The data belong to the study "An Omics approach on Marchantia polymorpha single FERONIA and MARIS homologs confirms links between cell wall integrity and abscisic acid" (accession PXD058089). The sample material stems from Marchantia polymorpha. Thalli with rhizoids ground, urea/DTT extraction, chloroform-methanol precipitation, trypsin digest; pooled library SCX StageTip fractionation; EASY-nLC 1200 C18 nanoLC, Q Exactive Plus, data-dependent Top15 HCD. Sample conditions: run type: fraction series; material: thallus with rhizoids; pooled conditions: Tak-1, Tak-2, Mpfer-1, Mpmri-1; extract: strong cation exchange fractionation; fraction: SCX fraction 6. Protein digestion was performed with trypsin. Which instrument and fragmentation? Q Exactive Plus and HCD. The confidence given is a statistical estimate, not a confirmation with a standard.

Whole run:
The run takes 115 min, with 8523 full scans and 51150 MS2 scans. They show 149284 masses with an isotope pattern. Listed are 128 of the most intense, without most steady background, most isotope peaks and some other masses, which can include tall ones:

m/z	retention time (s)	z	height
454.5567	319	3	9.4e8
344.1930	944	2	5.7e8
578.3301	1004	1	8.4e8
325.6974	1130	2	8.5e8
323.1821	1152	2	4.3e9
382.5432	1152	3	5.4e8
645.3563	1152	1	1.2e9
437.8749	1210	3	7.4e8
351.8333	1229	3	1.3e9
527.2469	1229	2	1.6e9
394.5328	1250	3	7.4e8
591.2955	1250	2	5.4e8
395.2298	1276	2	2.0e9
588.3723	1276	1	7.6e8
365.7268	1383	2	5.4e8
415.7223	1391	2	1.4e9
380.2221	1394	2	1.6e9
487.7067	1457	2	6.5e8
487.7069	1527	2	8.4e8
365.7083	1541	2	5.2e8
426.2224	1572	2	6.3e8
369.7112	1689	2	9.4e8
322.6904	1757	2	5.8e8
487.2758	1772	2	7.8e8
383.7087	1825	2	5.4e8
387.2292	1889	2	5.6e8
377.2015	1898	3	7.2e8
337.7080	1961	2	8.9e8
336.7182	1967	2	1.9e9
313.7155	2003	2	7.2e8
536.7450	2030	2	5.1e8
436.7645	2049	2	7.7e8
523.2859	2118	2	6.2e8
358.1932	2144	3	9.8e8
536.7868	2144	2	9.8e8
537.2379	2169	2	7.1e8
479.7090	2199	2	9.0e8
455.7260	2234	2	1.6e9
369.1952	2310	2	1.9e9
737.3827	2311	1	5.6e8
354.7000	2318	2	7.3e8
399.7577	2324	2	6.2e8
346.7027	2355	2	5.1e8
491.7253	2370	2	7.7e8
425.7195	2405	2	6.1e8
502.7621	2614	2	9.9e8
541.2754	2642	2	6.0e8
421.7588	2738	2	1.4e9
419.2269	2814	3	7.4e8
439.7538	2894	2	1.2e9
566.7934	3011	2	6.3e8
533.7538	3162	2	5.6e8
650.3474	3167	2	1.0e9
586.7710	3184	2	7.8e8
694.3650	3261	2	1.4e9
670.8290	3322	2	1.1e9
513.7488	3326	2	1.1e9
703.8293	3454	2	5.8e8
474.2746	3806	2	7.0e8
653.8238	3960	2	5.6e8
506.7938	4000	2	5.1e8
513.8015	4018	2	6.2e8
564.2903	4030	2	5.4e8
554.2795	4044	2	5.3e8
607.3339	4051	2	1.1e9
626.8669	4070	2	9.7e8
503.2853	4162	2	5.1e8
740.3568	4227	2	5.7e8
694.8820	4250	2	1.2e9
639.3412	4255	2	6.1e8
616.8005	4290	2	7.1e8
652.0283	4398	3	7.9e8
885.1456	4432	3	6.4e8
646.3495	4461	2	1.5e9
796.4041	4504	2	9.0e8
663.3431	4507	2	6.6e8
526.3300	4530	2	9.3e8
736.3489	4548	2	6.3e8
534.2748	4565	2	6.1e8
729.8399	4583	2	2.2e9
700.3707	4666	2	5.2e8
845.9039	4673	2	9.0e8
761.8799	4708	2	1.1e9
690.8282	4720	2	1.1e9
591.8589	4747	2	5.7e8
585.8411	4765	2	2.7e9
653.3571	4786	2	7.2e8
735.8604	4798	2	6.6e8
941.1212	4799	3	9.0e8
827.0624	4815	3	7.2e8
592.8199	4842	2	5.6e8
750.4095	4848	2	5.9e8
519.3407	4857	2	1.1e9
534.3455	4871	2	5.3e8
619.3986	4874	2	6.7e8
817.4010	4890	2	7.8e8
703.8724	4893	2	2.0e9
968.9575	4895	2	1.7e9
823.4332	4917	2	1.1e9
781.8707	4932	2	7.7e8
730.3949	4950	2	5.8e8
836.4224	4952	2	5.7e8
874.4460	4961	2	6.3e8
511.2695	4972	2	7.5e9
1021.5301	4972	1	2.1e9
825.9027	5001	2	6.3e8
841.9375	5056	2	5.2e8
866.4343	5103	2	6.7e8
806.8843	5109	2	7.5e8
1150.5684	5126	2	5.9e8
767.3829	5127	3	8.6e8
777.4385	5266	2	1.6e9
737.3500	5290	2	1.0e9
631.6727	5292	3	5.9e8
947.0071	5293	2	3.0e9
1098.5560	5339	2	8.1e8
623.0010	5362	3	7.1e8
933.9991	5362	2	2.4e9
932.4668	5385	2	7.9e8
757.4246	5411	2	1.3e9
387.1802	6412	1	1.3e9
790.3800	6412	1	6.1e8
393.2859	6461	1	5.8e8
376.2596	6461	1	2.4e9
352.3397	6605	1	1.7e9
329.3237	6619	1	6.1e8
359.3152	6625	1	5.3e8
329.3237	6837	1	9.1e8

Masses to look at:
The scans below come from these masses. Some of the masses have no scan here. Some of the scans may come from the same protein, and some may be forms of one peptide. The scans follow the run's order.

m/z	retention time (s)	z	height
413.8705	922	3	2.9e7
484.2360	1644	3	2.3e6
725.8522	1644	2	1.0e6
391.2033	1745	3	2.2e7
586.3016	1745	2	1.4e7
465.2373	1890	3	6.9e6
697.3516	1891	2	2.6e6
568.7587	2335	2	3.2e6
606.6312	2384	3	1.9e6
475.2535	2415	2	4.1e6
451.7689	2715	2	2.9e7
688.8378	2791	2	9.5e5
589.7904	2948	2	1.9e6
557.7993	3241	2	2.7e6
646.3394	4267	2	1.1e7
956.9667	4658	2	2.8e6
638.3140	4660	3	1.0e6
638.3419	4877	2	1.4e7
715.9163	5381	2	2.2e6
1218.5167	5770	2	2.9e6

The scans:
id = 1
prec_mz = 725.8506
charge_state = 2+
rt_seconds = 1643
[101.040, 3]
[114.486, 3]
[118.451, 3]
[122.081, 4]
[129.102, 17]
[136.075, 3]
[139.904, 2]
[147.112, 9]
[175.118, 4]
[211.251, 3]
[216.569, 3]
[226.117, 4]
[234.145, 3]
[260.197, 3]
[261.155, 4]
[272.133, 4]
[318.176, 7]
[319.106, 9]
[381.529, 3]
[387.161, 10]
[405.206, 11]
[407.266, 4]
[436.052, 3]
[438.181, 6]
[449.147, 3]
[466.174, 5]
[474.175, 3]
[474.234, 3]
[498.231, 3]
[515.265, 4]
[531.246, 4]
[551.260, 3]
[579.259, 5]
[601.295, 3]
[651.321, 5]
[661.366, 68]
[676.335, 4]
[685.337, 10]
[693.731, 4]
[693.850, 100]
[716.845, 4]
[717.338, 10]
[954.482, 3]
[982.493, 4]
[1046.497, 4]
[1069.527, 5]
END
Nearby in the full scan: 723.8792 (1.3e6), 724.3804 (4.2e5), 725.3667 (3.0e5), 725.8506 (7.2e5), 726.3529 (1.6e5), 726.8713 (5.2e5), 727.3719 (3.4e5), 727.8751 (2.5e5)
Ion assignments: {"147.11": "y1", "261.16": "y2", "318.18": "y3", "405.21": "y4", "272.13": "b2", "387.16": "b3", "601.30": "b5", "1046.50": "b9", "129.10": "y1-H2O", "982.49": "b9-CH4SO", "1069.53": "b10-CH4SO", "693.85": "prec-CH4SO++", "716.85": "prec-H2O++", "717.34": "prec-NH3++"}
Best hit: RDDLTGM[+15.9949]QLSGNK (confidence 99%)

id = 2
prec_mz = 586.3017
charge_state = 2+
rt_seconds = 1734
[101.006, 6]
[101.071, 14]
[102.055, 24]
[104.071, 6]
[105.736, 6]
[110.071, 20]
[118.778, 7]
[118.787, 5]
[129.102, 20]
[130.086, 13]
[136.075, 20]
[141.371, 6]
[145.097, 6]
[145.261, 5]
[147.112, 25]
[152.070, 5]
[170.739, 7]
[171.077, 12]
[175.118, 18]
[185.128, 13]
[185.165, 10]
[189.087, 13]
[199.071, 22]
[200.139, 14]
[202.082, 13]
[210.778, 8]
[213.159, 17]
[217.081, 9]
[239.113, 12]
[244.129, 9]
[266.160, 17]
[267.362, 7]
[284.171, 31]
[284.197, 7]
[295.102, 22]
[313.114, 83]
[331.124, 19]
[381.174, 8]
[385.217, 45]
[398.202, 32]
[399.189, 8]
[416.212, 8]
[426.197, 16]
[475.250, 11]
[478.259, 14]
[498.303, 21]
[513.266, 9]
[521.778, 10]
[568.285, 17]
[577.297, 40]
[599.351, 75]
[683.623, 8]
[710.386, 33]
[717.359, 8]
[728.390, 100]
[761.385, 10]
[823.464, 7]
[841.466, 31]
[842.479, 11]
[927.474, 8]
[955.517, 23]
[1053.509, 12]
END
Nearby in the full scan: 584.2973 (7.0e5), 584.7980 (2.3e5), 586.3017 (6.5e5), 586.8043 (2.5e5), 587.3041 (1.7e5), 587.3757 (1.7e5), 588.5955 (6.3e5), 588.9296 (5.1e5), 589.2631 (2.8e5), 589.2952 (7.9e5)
Ion assignments: {"147.11": "y1", "284.17": "y2", "385.22": "y3", "498.30": "y4", "599.35": "y5", "728.39": "y6", "955.52": "y8", "478.26": "y8++", "521.78": "y9++", "217.08": "b2", "331.12": "b3", "129.10": "y1-H2O", "130.09": "y1-NH3", "266.16": "y2-H2O", "710.39": "y6-H2O", "823.46": "y7-H2O", "513.27": "y9-NH3++", "199.07": "b2-H2O", "313.11": "b3-H2O", "426.20": "b4-H2O", "102.06": "a1", "189.09": "a2", "577.30": "prec-H2O++", "202.08": "int SN", "239.11": "int TH", "110.07": "immonium H"}
Best hit: ESNLETITHK (confidence 99%)

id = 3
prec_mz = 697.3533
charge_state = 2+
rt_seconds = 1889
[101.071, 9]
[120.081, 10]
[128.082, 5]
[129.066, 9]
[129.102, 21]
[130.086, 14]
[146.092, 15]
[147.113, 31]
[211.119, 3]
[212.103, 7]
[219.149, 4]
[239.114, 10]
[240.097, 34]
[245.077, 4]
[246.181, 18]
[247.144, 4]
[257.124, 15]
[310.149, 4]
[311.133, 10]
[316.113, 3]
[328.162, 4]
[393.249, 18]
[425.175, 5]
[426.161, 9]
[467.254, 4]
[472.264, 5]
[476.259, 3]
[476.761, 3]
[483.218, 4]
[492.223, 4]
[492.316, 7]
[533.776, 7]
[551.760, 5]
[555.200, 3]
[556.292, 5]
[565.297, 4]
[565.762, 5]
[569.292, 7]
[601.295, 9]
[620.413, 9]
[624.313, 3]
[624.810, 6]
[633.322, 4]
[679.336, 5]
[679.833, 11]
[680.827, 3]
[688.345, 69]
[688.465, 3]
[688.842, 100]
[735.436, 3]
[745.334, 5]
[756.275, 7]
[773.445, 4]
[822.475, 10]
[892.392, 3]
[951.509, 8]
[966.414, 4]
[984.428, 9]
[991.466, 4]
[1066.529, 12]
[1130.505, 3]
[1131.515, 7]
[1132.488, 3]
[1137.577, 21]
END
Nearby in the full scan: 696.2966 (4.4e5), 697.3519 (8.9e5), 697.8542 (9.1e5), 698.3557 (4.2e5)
Ion assignments: {"147.11": "y1", "246.18": "y2", "393.25": "y3", "492.32": "y4", "620.41": "y5", "735.44": "y6", "822.48": "y7", "951.51": "y8", "476.26": "y8++", "1066.53": "y9", "533.78": "y9++", "1137.58": "y10", "569.29": "y10++", "633.32": "y11++", "257.12": "b2", "328.16": "b3", "129.10": "y1-H2O", "130.09": "y1-NH3", "467.25": "y8-H2O++", "624.31": "y11-H2O++", "624.81": "y11-NH3++", "239.11": "b2-H2O", "240.10": "b2-NH3", "310.15": "b3-H2O", "311.13": "b3-NH3", "425.18": "b4-H2O", "426.16": "b4-NH3", "555.20": "b5-NH3", "756.28": "b7-H2O", "984.43": "b9-NH3", "492.22": "b9-H2O++", "1130.51": "b10-H2O", "565.76": "b10-H2O++", "101.07": "a1", "688.35": "prec-H2O++", "688.84": "prec-NH3++", "219.15": "int VF-CO", "245.08": "int DE", "247.14": "int VF", "316.11": "int ADE", "120.08": "immonium F", "476.76": "y8++ isotope"}
Best hit: QQADESDKVFVK (confidence 99%)

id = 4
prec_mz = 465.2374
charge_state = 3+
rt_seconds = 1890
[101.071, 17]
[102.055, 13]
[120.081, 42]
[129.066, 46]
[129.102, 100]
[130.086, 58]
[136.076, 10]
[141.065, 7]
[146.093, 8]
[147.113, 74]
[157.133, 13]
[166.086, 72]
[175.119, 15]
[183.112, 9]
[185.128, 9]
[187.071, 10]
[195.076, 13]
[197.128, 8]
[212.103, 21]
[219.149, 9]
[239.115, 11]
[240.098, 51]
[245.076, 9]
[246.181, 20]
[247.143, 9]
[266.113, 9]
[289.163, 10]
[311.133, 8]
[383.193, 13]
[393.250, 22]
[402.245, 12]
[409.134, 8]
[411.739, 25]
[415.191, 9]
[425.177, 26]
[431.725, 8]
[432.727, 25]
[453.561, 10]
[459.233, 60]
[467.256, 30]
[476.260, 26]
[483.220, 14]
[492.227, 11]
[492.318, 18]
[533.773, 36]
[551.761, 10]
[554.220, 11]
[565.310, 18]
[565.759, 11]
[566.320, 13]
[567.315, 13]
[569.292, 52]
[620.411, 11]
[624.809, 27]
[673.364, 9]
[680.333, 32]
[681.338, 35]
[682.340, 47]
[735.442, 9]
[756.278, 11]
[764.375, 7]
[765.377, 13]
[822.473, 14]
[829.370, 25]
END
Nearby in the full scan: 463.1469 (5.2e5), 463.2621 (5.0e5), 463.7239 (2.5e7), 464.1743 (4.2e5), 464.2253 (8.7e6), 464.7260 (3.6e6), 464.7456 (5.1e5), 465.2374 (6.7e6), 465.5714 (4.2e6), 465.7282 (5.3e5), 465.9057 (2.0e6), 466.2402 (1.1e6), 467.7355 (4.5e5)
The same neutral mass as scan 3, at another charge and at about the same time. Shared peaks include scan 3's y3, y4, y5, y6, y7, y8++, y9++ and y10++.
Ion assignments: {"147.11": "y1", "246.18": "y2", "393.25": "y3", "197.13": "y3++", "492.32": "y4", "620.41": "y5", "735.44": "y6", "822.47": "y7", "411.74": "y7++", "476.26": "y8++", "533.77": "y9++", "569.29": "y10++", "129.10": "y1-H2O", "130.09": "y1-NH3", "467.26": "y8-H2O++", "624.81": "y11-NH3++", "239.12": "b2-H2O", "240.10": "b2-NH3", "311.13": "b3-NH3", "425.18": "b4-H2O", "554.22": "b5-H2O", "756.28": "b7-H2O", "492.23": "b9-H2O++", "565.76": "b10-H2O++", "101.07": "a1", "459.23": "prec-H2O+++", "187.07": "int AD", "219.15": "int VF-CO", "245.08": "int DE", "247.14": "int VF", "102.06": "immonium E", "120.08": "immonium F"}
Best hit: QQADESDKVFVK (confidence 99%)

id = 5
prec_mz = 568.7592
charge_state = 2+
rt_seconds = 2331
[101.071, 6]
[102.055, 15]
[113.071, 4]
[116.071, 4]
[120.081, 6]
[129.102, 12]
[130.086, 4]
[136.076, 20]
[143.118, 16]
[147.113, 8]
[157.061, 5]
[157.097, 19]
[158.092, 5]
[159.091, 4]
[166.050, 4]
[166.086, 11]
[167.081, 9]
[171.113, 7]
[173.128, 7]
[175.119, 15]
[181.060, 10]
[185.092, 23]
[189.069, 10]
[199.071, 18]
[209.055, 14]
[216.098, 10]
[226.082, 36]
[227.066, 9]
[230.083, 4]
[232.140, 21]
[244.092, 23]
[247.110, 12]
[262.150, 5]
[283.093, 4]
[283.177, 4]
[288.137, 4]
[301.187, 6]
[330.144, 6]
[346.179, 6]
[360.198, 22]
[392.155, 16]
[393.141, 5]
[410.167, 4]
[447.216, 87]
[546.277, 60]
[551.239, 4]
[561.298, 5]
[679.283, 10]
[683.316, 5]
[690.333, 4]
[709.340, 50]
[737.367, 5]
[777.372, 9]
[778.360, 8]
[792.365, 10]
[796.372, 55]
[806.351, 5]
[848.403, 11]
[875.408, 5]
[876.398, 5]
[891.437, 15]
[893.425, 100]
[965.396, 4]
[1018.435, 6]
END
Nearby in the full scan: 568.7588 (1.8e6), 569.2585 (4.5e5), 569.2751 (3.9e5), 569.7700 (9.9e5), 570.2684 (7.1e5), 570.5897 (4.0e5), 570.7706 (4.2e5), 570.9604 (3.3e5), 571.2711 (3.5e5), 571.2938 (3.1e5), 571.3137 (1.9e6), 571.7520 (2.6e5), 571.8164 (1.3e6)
Ion assignments: {"175.12": "y1", "232.14": "y2", "360.20": "y3", "546.28": "y4", "709.34": "y5", "796.37": "y6", "893.43": "y7", "447.22": "y7++", "244.09": "b2", "158.09": "y1-NH3", "778.36": "y6-H2O", "875.41": "y7-H2O", "876.40": "y7-NH3", "226.08": "b2-H2O", "227.07": "b2-NH3", "410.17": "b4-H2O", "102.06": "a1", "216.10": "a2", "157.10": "int PS-CO", "167.08": "int PS-H2O", "185.09": "int PS", "101.07": "immonium Q", "136.08": "immonium Y", "159.09": "immonium W"}
Best hit: ENPSYWQGR (confidence 99%)

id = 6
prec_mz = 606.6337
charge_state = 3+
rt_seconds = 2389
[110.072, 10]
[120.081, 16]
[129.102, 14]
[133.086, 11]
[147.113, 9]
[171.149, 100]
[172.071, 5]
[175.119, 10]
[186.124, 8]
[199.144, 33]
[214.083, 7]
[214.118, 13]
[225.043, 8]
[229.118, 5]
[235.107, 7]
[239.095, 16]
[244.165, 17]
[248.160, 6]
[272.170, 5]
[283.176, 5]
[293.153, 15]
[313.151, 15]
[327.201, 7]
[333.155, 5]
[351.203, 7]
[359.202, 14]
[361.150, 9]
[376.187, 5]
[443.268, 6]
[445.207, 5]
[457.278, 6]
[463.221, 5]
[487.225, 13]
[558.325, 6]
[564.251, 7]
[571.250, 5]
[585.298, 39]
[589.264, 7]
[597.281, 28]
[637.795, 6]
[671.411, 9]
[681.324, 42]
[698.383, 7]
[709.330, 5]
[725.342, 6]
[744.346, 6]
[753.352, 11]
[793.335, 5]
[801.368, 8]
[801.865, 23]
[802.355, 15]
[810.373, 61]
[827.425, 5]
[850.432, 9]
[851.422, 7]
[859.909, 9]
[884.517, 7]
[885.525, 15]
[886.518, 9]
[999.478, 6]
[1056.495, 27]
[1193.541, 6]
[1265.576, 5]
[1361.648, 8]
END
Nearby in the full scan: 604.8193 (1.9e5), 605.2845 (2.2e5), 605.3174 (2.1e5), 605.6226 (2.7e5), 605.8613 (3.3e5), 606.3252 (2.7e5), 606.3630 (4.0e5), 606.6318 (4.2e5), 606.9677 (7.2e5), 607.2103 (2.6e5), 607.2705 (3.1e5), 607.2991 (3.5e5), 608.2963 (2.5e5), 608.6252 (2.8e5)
Ion assignments: {"175.12": "y1", "272.17": "y2", "359.20": "y3", "585.30": "y5", "293.15": "y5++", "698.38": "y6", "827.43": "y7", "999.48": "y9", "1056.50": "y10", "597.28": "y11++", "1361.65": "y13", "681.32": "y13++", "753.35": "y15++", "810.37": "y16++", "859.91": "y17++", "199.14": "b2", "463.22": "y8-NH3++", "744.35": "y15-H2O++", "801.37": "y16-H2O++", "801.87": "y16-NH3++", "487.23": "b11-H2O++", "171.15": "a2", "172.07": "int NG", "186.12": "int VN-CO", "214.12": "int VN", "313.15": "int GSPA", "110.07": "immonium H"}
Best hit: VVNGSPAHGGDELPESPR (confidence 99%)

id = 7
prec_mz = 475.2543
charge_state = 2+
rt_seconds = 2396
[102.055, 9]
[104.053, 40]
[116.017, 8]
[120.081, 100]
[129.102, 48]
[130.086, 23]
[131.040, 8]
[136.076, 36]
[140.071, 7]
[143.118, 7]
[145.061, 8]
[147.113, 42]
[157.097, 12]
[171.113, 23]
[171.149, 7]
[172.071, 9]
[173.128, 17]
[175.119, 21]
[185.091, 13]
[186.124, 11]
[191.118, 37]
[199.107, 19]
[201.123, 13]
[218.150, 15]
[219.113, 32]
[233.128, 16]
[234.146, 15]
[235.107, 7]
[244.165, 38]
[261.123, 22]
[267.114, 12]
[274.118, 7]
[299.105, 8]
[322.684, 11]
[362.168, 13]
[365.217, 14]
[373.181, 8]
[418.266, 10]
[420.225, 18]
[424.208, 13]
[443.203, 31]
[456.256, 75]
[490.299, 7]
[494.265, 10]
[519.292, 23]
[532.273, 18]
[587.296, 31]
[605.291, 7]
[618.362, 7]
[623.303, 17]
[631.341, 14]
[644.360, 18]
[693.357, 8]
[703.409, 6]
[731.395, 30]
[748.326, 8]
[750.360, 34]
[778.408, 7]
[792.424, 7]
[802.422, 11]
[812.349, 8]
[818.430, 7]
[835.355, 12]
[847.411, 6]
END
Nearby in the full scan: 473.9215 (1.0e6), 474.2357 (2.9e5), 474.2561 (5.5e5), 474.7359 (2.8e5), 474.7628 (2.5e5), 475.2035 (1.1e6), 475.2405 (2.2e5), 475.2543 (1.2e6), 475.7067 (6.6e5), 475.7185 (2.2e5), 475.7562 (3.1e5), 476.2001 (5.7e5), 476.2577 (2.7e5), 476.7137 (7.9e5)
Ion assignments: {"147.11": "y1", "418.27": "y4", "644.36": "y6", "322.68": "y6++", "731.40": "y7", "219.11": "b2", "129.10": "y1-H2O", "130.09": "y1-NH3", "201.12": "y4-NH3++", "191.12": "a2", "102.06": "immonium E", "120.08": "immonium F"}
Best hit: FASPETGIK (confidence 99%)
Likely also present: TPYMPSPR [z=2] - y1 175.12, b2 199.11, b3 362.17, y4 456.26, y5 587.30, y6 750.36, y7 847.41

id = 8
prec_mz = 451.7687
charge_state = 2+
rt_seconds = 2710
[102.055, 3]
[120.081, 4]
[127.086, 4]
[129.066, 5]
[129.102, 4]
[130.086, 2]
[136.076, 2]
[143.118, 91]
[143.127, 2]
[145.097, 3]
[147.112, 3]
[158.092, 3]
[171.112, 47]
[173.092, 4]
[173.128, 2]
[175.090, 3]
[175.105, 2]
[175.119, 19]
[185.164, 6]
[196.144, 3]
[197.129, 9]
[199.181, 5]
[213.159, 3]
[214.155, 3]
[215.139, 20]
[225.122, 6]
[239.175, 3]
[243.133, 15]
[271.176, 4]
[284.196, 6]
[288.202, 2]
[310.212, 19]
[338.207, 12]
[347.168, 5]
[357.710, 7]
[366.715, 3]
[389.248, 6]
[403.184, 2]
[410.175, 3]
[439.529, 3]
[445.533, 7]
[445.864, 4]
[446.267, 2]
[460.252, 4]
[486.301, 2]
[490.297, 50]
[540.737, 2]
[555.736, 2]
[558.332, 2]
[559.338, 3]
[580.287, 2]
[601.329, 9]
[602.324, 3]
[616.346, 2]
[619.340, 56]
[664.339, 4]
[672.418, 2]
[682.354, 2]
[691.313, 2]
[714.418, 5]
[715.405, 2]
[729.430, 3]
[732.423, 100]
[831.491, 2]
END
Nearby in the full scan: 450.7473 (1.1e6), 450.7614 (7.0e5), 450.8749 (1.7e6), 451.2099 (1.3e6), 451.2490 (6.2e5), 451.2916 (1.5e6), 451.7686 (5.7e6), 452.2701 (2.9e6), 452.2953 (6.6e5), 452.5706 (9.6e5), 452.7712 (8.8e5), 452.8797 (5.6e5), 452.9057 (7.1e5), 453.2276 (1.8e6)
Ion assignments: {"175.12": "y1", "288.20": "y2", "389.25": "y3", "490.30": "y4", "619.34": "y5", "732.42": "y6", "366.72": "y6++", "831.49": "y7", "171.11": "b2", "284.20": "b3", "158.09": "y1-NH3", "271.18": "y2-NH3", "601.33": "y5-H2O", "714.42": "y6-H2O", "357.71": "y6-H2O++", "143.12": "a2", "185.16": "int VL-CO", "197.13": "int TL-H2O", "213.16": "int VL", "215.14": "int TL", "225.12": "int LE-H2O", "243.13": "int LE", "102.06": "immonium E"}
Best hit: AVLETTLR (confidence 99%)

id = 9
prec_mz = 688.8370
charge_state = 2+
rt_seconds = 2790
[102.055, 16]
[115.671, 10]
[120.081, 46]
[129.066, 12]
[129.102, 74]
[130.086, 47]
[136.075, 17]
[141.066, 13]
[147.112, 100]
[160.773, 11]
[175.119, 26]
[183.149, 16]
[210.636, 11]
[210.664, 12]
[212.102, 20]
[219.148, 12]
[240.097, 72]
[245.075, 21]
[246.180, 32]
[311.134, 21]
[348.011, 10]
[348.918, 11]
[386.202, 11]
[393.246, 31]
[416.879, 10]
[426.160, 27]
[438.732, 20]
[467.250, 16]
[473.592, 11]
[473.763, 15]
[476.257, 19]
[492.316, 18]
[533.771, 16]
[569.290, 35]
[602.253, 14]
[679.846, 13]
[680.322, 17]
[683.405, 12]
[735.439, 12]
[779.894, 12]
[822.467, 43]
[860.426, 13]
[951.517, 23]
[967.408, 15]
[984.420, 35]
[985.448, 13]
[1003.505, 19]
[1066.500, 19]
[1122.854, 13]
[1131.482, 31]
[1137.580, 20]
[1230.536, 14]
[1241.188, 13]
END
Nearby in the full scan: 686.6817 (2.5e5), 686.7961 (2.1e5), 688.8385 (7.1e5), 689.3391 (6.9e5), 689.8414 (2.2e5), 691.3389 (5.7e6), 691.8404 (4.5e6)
Relative to scan 4, this peptide measures about 17.03 Da lighter. Recurring here: that scan's y2, y3, y4, y6, y7, y8++, y9++ and y10++.
Ion assignments: {"147.11": "y1", "246.18": "y2", "393.25": "y3", "492.32": "y4", "735.44": "y6", "822.47": "y7", "951.52": "y8", "476.26": "y8++", "533.77": "y9++", "1137.58": "y10", "569.29": "y10++", "240.10": "b2", "311.13": "b3", "426.16": "b4", "984.42": "b9", "1131.48": "b10", "129.10": "y1-H2O", "130.09": "y1-NH3", "467.25": "y8-H2O++", "967.41": "b9-NH3", "212.10": "a2", "680.32": "prec-NH3++", "245.08": "int DE", "102.06": "immonium E", "120.08": "immonium F"}
Best hit: [-17.0265]-QQADESDKVFVK (confidence 99%)

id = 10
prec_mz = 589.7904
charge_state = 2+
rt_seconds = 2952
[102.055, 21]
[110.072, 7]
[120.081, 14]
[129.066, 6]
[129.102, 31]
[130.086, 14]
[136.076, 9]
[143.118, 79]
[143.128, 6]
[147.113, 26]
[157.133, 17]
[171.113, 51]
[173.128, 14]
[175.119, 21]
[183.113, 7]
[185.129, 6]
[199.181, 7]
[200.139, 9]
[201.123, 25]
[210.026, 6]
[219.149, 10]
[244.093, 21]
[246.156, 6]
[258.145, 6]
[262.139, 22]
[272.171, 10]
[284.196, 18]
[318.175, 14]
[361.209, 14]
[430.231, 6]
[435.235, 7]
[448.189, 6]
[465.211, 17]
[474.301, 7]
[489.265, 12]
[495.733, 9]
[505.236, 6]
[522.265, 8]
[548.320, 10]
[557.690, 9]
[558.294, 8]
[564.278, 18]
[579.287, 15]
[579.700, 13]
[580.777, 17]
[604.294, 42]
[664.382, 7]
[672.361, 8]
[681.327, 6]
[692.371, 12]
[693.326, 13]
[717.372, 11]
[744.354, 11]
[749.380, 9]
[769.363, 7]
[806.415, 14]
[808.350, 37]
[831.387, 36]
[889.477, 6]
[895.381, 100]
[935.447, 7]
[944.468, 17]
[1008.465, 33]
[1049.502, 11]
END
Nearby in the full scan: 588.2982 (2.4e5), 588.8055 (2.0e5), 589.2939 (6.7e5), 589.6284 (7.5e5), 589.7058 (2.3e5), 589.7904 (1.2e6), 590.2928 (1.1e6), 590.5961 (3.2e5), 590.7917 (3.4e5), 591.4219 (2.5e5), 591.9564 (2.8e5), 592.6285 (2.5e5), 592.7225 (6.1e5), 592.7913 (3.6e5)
Ion assignments: {"147.11": "y1", "318.18": "y3", "465.21": "y4", "564.28": "y5", "693.33": "y6", "808.35": "y7", "895.38": "y8", "1008.47": "y9", "171.11": "b2", "284.20": "b3", "129.10": "y1-H2O", "130.09": "y1-NH3", "744.35": "y7-CH4SO", "831.39": "y8-CH4SO", "944.47": "y9-CH4SO", "495.73": "y9-H2O++", "143.12": "a2", "173.13": "int LS-CO", "183.11": "int LS-H2O", "201.12": "int LS", "102.06": "immonium E"}
Best hit: GLLSDEVM[+15.9949]GNK (confidence 99%)

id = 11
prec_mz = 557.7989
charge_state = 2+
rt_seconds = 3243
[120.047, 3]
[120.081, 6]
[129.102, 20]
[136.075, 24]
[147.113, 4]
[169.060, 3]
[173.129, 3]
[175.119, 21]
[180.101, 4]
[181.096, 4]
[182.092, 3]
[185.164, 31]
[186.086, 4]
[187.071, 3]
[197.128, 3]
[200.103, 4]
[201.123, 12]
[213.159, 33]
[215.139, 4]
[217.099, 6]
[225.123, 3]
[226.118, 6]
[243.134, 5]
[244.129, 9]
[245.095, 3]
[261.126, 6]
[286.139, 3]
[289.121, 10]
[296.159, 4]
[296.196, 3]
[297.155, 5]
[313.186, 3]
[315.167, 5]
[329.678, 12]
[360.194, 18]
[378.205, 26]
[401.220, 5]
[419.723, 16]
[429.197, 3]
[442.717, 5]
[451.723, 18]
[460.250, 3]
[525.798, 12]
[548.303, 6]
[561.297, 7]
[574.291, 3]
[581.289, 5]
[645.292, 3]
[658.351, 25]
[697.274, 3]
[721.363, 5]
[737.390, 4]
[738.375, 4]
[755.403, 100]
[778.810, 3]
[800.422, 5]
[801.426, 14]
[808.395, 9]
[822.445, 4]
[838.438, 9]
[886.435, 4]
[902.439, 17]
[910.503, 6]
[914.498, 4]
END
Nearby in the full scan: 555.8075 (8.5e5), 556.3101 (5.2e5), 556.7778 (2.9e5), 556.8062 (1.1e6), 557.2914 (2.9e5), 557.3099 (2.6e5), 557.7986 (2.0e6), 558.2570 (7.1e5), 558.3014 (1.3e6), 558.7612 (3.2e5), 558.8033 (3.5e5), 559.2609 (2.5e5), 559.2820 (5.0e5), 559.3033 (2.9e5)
Ion assignments: {"175.12": "y1", "561.30": "y5", "658.35": "y6", "329.68": "y6++", "755.40": "y7", "378.21": "y7++", "902.44": "y8", "451.72": "y8++", "213.16": "b2", "360.19": "b3", "737.39": "y7-H2O", "738.38": "y7-NH3", "838.44": "y8-CH4SO", "419.72": "y8-CH4SO++", "442.72": "y8-H2O++", "296.20": "b3-CH4SO", "185.16": "a2", "525.80": "prec-CH4SO++", "217.10": "int M[+15.9949]P-CO", "245.10": "int M[+15.9949]P", "261.13": "int IM[+15.9949]", "581.29": "int PPSALD"}
Best hit: VIM[+15.9949]PPSALDR (confidence 99%)

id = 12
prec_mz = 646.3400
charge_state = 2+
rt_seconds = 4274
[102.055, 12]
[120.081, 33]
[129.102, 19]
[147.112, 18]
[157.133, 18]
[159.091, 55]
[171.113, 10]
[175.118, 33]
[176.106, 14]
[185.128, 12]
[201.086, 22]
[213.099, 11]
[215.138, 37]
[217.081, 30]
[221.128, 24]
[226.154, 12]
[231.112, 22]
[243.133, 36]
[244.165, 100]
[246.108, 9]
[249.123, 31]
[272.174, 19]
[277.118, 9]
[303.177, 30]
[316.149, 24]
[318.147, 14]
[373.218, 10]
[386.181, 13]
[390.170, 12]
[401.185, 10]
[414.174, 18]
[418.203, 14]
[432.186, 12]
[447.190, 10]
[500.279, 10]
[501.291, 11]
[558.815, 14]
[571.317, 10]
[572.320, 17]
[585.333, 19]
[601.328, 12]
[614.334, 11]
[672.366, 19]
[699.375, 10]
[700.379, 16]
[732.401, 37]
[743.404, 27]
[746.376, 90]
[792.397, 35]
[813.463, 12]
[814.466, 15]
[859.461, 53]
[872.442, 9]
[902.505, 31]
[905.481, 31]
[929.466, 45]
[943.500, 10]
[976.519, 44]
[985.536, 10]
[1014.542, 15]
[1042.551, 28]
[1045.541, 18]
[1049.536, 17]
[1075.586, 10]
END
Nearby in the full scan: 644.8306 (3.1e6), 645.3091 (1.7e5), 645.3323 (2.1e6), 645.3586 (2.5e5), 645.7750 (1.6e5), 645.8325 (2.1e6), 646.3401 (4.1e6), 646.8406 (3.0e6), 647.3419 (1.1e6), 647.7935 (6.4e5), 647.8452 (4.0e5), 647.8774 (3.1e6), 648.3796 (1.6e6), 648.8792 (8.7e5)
Ion assignments: {"147.11": "y1", "244.17": "y2", "585.33": "y6", "732.40": "y7", "902.51": "y9", "1049.54": "y10", "243.13": "b2", "390.17": "b3", "447.19": "b4", "129.10": "y1-H2O", "226.15": "y2-H2O", "985.54": "y10-CH4SO", "215.14": "a2", "614.33": "prec-CH4SO++", "318.15": "int M[+15.9949]GL", "102.06": "immonium E", "120.08": "immonium F"}
Best hit: IEM[+15.9949]GLFGNAVPK (confidence 99%)

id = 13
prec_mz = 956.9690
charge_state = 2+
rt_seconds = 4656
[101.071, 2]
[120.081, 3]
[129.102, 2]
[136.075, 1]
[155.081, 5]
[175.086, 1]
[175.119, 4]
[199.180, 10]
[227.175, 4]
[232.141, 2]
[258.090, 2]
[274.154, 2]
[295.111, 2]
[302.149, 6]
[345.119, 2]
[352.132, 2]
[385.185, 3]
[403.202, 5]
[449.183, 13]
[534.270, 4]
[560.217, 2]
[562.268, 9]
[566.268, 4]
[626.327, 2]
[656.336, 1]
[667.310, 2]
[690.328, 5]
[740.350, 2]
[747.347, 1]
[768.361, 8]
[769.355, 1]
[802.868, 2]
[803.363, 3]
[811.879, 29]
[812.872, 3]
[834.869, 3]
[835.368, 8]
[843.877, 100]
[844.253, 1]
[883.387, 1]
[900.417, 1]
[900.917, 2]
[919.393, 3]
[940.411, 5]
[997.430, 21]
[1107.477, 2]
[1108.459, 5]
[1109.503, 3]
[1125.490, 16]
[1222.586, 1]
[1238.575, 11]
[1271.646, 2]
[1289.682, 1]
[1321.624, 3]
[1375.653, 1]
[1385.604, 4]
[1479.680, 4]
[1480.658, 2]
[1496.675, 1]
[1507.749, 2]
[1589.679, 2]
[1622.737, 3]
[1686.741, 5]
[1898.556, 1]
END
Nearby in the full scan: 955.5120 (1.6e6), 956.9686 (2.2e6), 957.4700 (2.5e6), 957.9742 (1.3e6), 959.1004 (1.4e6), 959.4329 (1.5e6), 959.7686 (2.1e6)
Ion assignments: {"175.12": "y1", "232.14": "y2", "403.20": "y4", "566.27": "y5", "667.31": "y6", "768.36": "y7", "883.39": "y8", "940.41": "y9", "997.43": "y10", "1125.49": "y11", "1238.58": "y12", "1385.60": "y13", "1589.68": "y15", "1686.74": "y16", "843.88": "y16++", "900.42": "y17++", "227.18": "b2", "1107.48": "y11-H2O", "1108.46": "y11-NH3", "811.88": "y16-CH4SO++", "834.87": "y16-H2O++", "835.37": "y16-NH3++", "199.18": "a2", "155.08": "int PG", "295.11": "int FM[+15.9949]", "302.15": "int PGF", "352.13": "int GFM[+15.9949]", "449.18": "int PGFM[+15.9949]", "562.27": "int PGFM[+15.9949]I", "690.33": "int PGFM[+15.9949]IQ", "101.07": "immonium Q", "120.08": "immonium F", "136.08": "immonium Y", "900.92": "y17++ isotope"}
Best hit: IIPGFM[+15.9949]IQGGDTTYGNGR (confidence 99%)

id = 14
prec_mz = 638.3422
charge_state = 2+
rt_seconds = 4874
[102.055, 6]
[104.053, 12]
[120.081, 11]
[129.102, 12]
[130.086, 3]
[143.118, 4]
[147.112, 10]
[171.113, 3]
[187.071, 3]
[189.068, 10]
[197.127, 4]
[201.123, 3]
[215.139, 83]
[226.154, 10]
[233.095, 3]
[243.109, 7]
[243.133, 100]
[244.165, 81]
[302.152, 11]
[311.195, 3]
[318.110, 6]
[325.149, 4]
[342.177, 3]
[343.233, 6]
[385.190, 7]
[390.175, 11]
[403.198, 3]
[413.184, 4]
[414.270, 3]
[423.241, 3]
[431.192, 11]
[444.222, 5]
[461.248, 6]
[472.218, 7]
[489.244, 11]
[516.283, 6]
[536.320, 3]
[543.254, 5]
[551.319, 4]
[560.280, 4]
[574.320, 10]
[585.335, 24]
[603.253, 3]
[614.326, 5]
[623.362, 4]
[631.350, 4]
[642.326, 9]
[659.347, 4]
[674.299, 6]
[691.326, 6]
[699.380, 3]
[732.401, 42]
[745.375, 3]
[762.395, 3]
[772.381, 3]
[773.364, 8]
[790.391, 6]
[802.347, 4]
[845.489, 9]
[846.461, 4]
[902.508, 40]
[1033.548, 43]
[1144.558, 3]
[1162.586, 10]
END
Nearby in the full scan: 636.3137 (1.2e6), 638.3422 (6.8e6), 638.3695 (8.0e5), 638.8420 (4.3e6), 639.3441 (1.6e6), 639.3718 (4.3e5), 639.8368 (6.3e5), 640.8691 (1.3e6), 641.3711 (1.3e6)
Against scan 12, the neutral mass is about 16.00 Da lighter. Shared peaks include scan 12's b2, y1, y2, y6, y7 and y9. Shifted by that mass: scan 12's b4 to 431.19, y10 to 1033.55.
Ion assignments: {"147.11": "y1", "244.17": "y2", "343.23": "y3", "414.27": "y4", "585.34": "y6", "732.40": "y7", "845.49": "y8", "902.51": "y9", "1033.55": "y10", "1162.59": "y11", "243.13": "b2", "431.19": "b4", "129.10": "y1-H2O", "130.09": "y1-NH3", "226.15": "y2-H2O", "413.18": "b4-H2O", "215.14": "a2", "403.20": "a4", "143.12": "int GL-CO", "171.11": "int GL", "189.07": "int MG", "197.13": "int VP", "243.11": "int GNA", "302.15": "int MGL", "318.11": "int EMG", "342.18": "int GNAV", "390.18": "int FGNA", "102.06": "immonium E", "104.05": "immonium M", "120.08": "immonium F"}
Best hit: IEMGLFGNAVPK (confidence 99%)

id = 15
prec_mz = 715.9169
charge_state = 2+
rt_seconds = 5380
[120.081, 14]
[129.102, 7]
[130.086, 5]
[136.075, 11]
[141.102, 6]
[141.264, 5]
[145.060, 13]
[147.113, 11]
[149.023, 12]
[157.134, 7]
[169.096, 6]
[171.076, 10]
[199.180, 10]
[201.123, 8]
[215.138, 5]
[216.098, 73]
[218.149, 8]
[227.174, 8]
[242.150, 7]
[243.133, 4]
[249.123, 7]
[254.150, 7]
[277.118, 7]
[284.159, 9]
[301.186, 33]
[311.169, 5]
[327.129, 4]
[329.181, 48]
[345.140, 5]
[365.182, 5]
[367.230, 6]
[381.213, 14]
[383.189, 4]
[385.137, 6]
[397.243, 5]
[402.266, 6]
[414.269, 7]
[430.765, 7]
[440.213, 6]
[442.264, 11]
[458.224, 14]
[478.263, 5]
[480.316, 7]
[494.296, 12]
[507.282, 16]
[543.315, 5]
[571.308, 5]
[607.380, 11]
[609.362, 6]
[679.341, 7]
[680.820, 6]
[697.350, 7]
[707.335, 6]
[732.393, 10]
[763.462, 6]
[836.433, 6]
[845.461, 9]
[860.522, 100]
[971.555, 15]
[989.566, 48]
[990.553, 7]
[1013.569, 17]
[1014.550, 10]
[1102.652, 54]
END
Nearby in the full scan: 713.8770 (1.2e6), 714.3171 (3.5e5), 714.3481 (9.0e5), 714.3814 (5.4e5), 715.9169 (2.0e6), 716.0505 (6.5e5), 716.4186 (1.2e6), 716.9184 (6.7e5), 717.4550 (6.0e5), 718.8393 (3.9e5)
Ion assignments: {"147.11": "y1", "381.21": "y3", "494.30": "y4", "607.38": "y5", "860.52": "y8", "430.77": "y8++", "989.57": "y9", "1102.65": "y10", "145.06": "b2", "216.10": "b3", "329.18": "b4", "442.26": "b5", "571.31": "b6", "129.10": "y1-H2O", "130.09": "y1-NH3", "971.56": "y9-H2O", "543.32": "y10-NH3++", "311.17": "b4-H2O", "301.19": "a4", "414.27": "a5", "199.18": "int II-CO", "201.12": "int LS", "215.14": "int IE-CO", "227.17": "int II", "242.15": "int GAI", "243.13": "int IE", "254.15": "int PGV", "367.23": "int PGVL", "383.19": "int EPGV", "480.32": "int PGVLL", "120.08": "immonium F"}
Best hit: SGAIIEPGVLLSFK (confidence 99%)

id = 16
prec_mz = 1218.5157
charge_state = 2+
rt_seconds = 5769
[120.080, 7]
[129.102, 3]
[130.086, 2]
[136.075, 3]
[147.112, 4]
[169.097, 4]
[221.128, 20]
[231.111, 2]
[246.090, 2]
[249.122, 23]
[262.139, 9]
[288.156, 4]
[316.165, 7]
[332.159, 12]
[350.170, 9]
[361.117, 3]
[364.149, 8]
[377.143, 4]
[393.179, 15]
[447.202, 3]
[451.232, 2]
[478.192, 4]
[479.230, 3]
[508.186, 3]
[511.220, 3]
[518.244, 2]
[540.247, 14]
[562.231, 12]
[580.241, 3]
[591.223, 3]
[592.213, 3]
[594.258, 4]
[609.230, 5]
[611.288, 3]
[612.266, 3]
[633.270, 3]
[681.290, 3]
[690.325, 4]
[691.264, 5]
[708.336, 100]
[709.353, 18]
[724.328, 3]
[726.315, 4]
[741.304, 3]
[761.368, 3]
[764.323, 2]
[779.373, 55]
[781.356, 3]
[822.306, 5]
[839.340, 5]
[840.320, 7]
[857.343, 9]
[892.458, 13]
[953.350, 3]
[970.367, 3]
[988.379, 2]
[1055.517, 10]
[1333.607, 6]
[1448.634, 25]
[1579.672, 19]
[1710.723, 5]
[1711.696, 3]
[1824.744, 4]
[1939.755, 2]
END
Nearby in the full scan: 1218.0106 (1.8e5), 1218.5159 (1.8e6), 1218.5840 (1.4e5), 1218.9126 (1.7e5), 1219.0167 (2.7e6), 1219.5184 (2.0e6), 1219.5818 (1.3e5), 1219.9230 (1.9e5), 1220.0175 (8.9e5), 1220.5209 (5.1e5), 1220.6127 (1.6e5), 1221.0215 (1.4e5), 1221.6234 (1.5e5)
Ion assignments: none
Best hit: unassigned

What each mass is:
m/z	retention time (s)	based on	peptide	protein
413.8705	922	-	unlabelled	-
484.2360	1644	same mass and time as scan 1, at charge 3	RDDLTGM[+15.9949]QLSGNK	Tryptophan synthase beta chain-like PALP domain-containing protein (A0AAF6B5P7)
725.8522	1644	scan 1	RDDLTGM[+15.9949]QLSGNK	Tryptophan synthase beta chain-like PALP domain-containing protein (A0AAF6B5P7)
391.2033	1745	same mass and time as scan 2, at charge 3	ESNLETITHK	Peptidyl-prolyl cis-trans isomerase (A0AAF6ASR4)
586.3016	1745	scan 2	ESNLETITHK	Peptidyl-prolyl cis-trans isomerase (A0AAF6ASR4)
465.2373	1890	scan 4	QQADESDKVFVK	Translation initiation factor eIF2B subunit epsilon (A0AAF6BSK2)
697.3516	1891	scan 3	QQADESDKVFVK	Translation initiation factor eIF2B subunit epsilon (A0AAF6BSK2)
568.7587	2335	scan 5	ENPSYWQGR	Tryptophan synthase beta chain-like PALP domain-containing protein (A0AAF6B5P7)
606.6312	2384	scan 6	VVNGSPAHGGDELPESPR	Translation initiation factor eIF2B subunit epsilon (A0AAF6BSK2)
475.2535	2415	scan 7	FASPETGIK	Translation initiation factor eIF2B subunit epsilon (A0AAF6BSK2)
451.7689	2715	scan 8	AVLETTLR	Uncharacterized protein (A0A176WKX2)
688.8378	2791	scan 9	[-17.0265]-QQADESDKVFVK	Translation initiation factor eIF2B subunit epsilon (A0AAF6BSK2)
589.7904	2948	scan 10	GLLSDEVM[+15.9949]GNK	Translation initiation factor eIF2B subunit epsilon (A0AAF6BSK2)
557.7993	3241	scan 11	VIM[+15.9949]PPSALDR	Uncharacterized protein (A0A176WKX2)
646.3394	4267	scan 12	IEM[+15.9949]GLFGNAVPK	Peptidyl-prolyl cis-trans isomerase (A0AAF6ASR4)
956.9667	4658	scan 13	IIPGFM[+15.9949]IQGGDTTYGNGR	Peptidyl-prolyl cis-trans isomerase (A0AAF6ASR4)
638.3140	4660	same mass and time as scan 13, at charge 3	IIPGFM[+15.9949]IQGGDTTYGNGR	Peptidyl-prolyl cis-trans isomerase (A0AAF6ASR4)
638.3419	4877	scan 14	IEMGLFGNAVPK	Peptidyl-prolyl cis-trans isomerase (A0AAF6ASR4)
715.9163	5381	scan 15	SGAIIEPGVLLSFK	Translation initiation factor eIF2B subunit epsilon (A0AAF6BSK2)
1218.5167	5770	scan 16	unlabelled	-

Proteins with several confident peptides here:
- Scans 1 and 5: 2 peptides of Tryptophan synthase beta chain-like PALP domain-containing protein (Mp_4g02950, A0AAF6B5P7). These scans cover residues 171-183 and 439-447 of its 481 residues.
- Scans 2, 12, 13 and 14: 3 peptides of Peptidyl-prolyl cis-trans isomerase (Mp_1g21570, A0AAF6ASR4). These scans cover residues 32-41, 56-67 and 99-116 of its 209 residues.
- Scans 3, 4, 6, 7, 9, 10 and 15: 5 peptides of Translation initiation factor eIF2B subunit epsilon (Mp_6g16030, A0AAF6BSK2). These scans cover residues 266-276, 317-325, 410-423, 476-493 and 711-722 of its 745 residues.
- Scans 8 and 11: 2 peptides of Uncharacterized protein (AXG93_1193s1030, A0A176WKX2). These scans cover residues 39-48 and 133-140 of its 329 residues.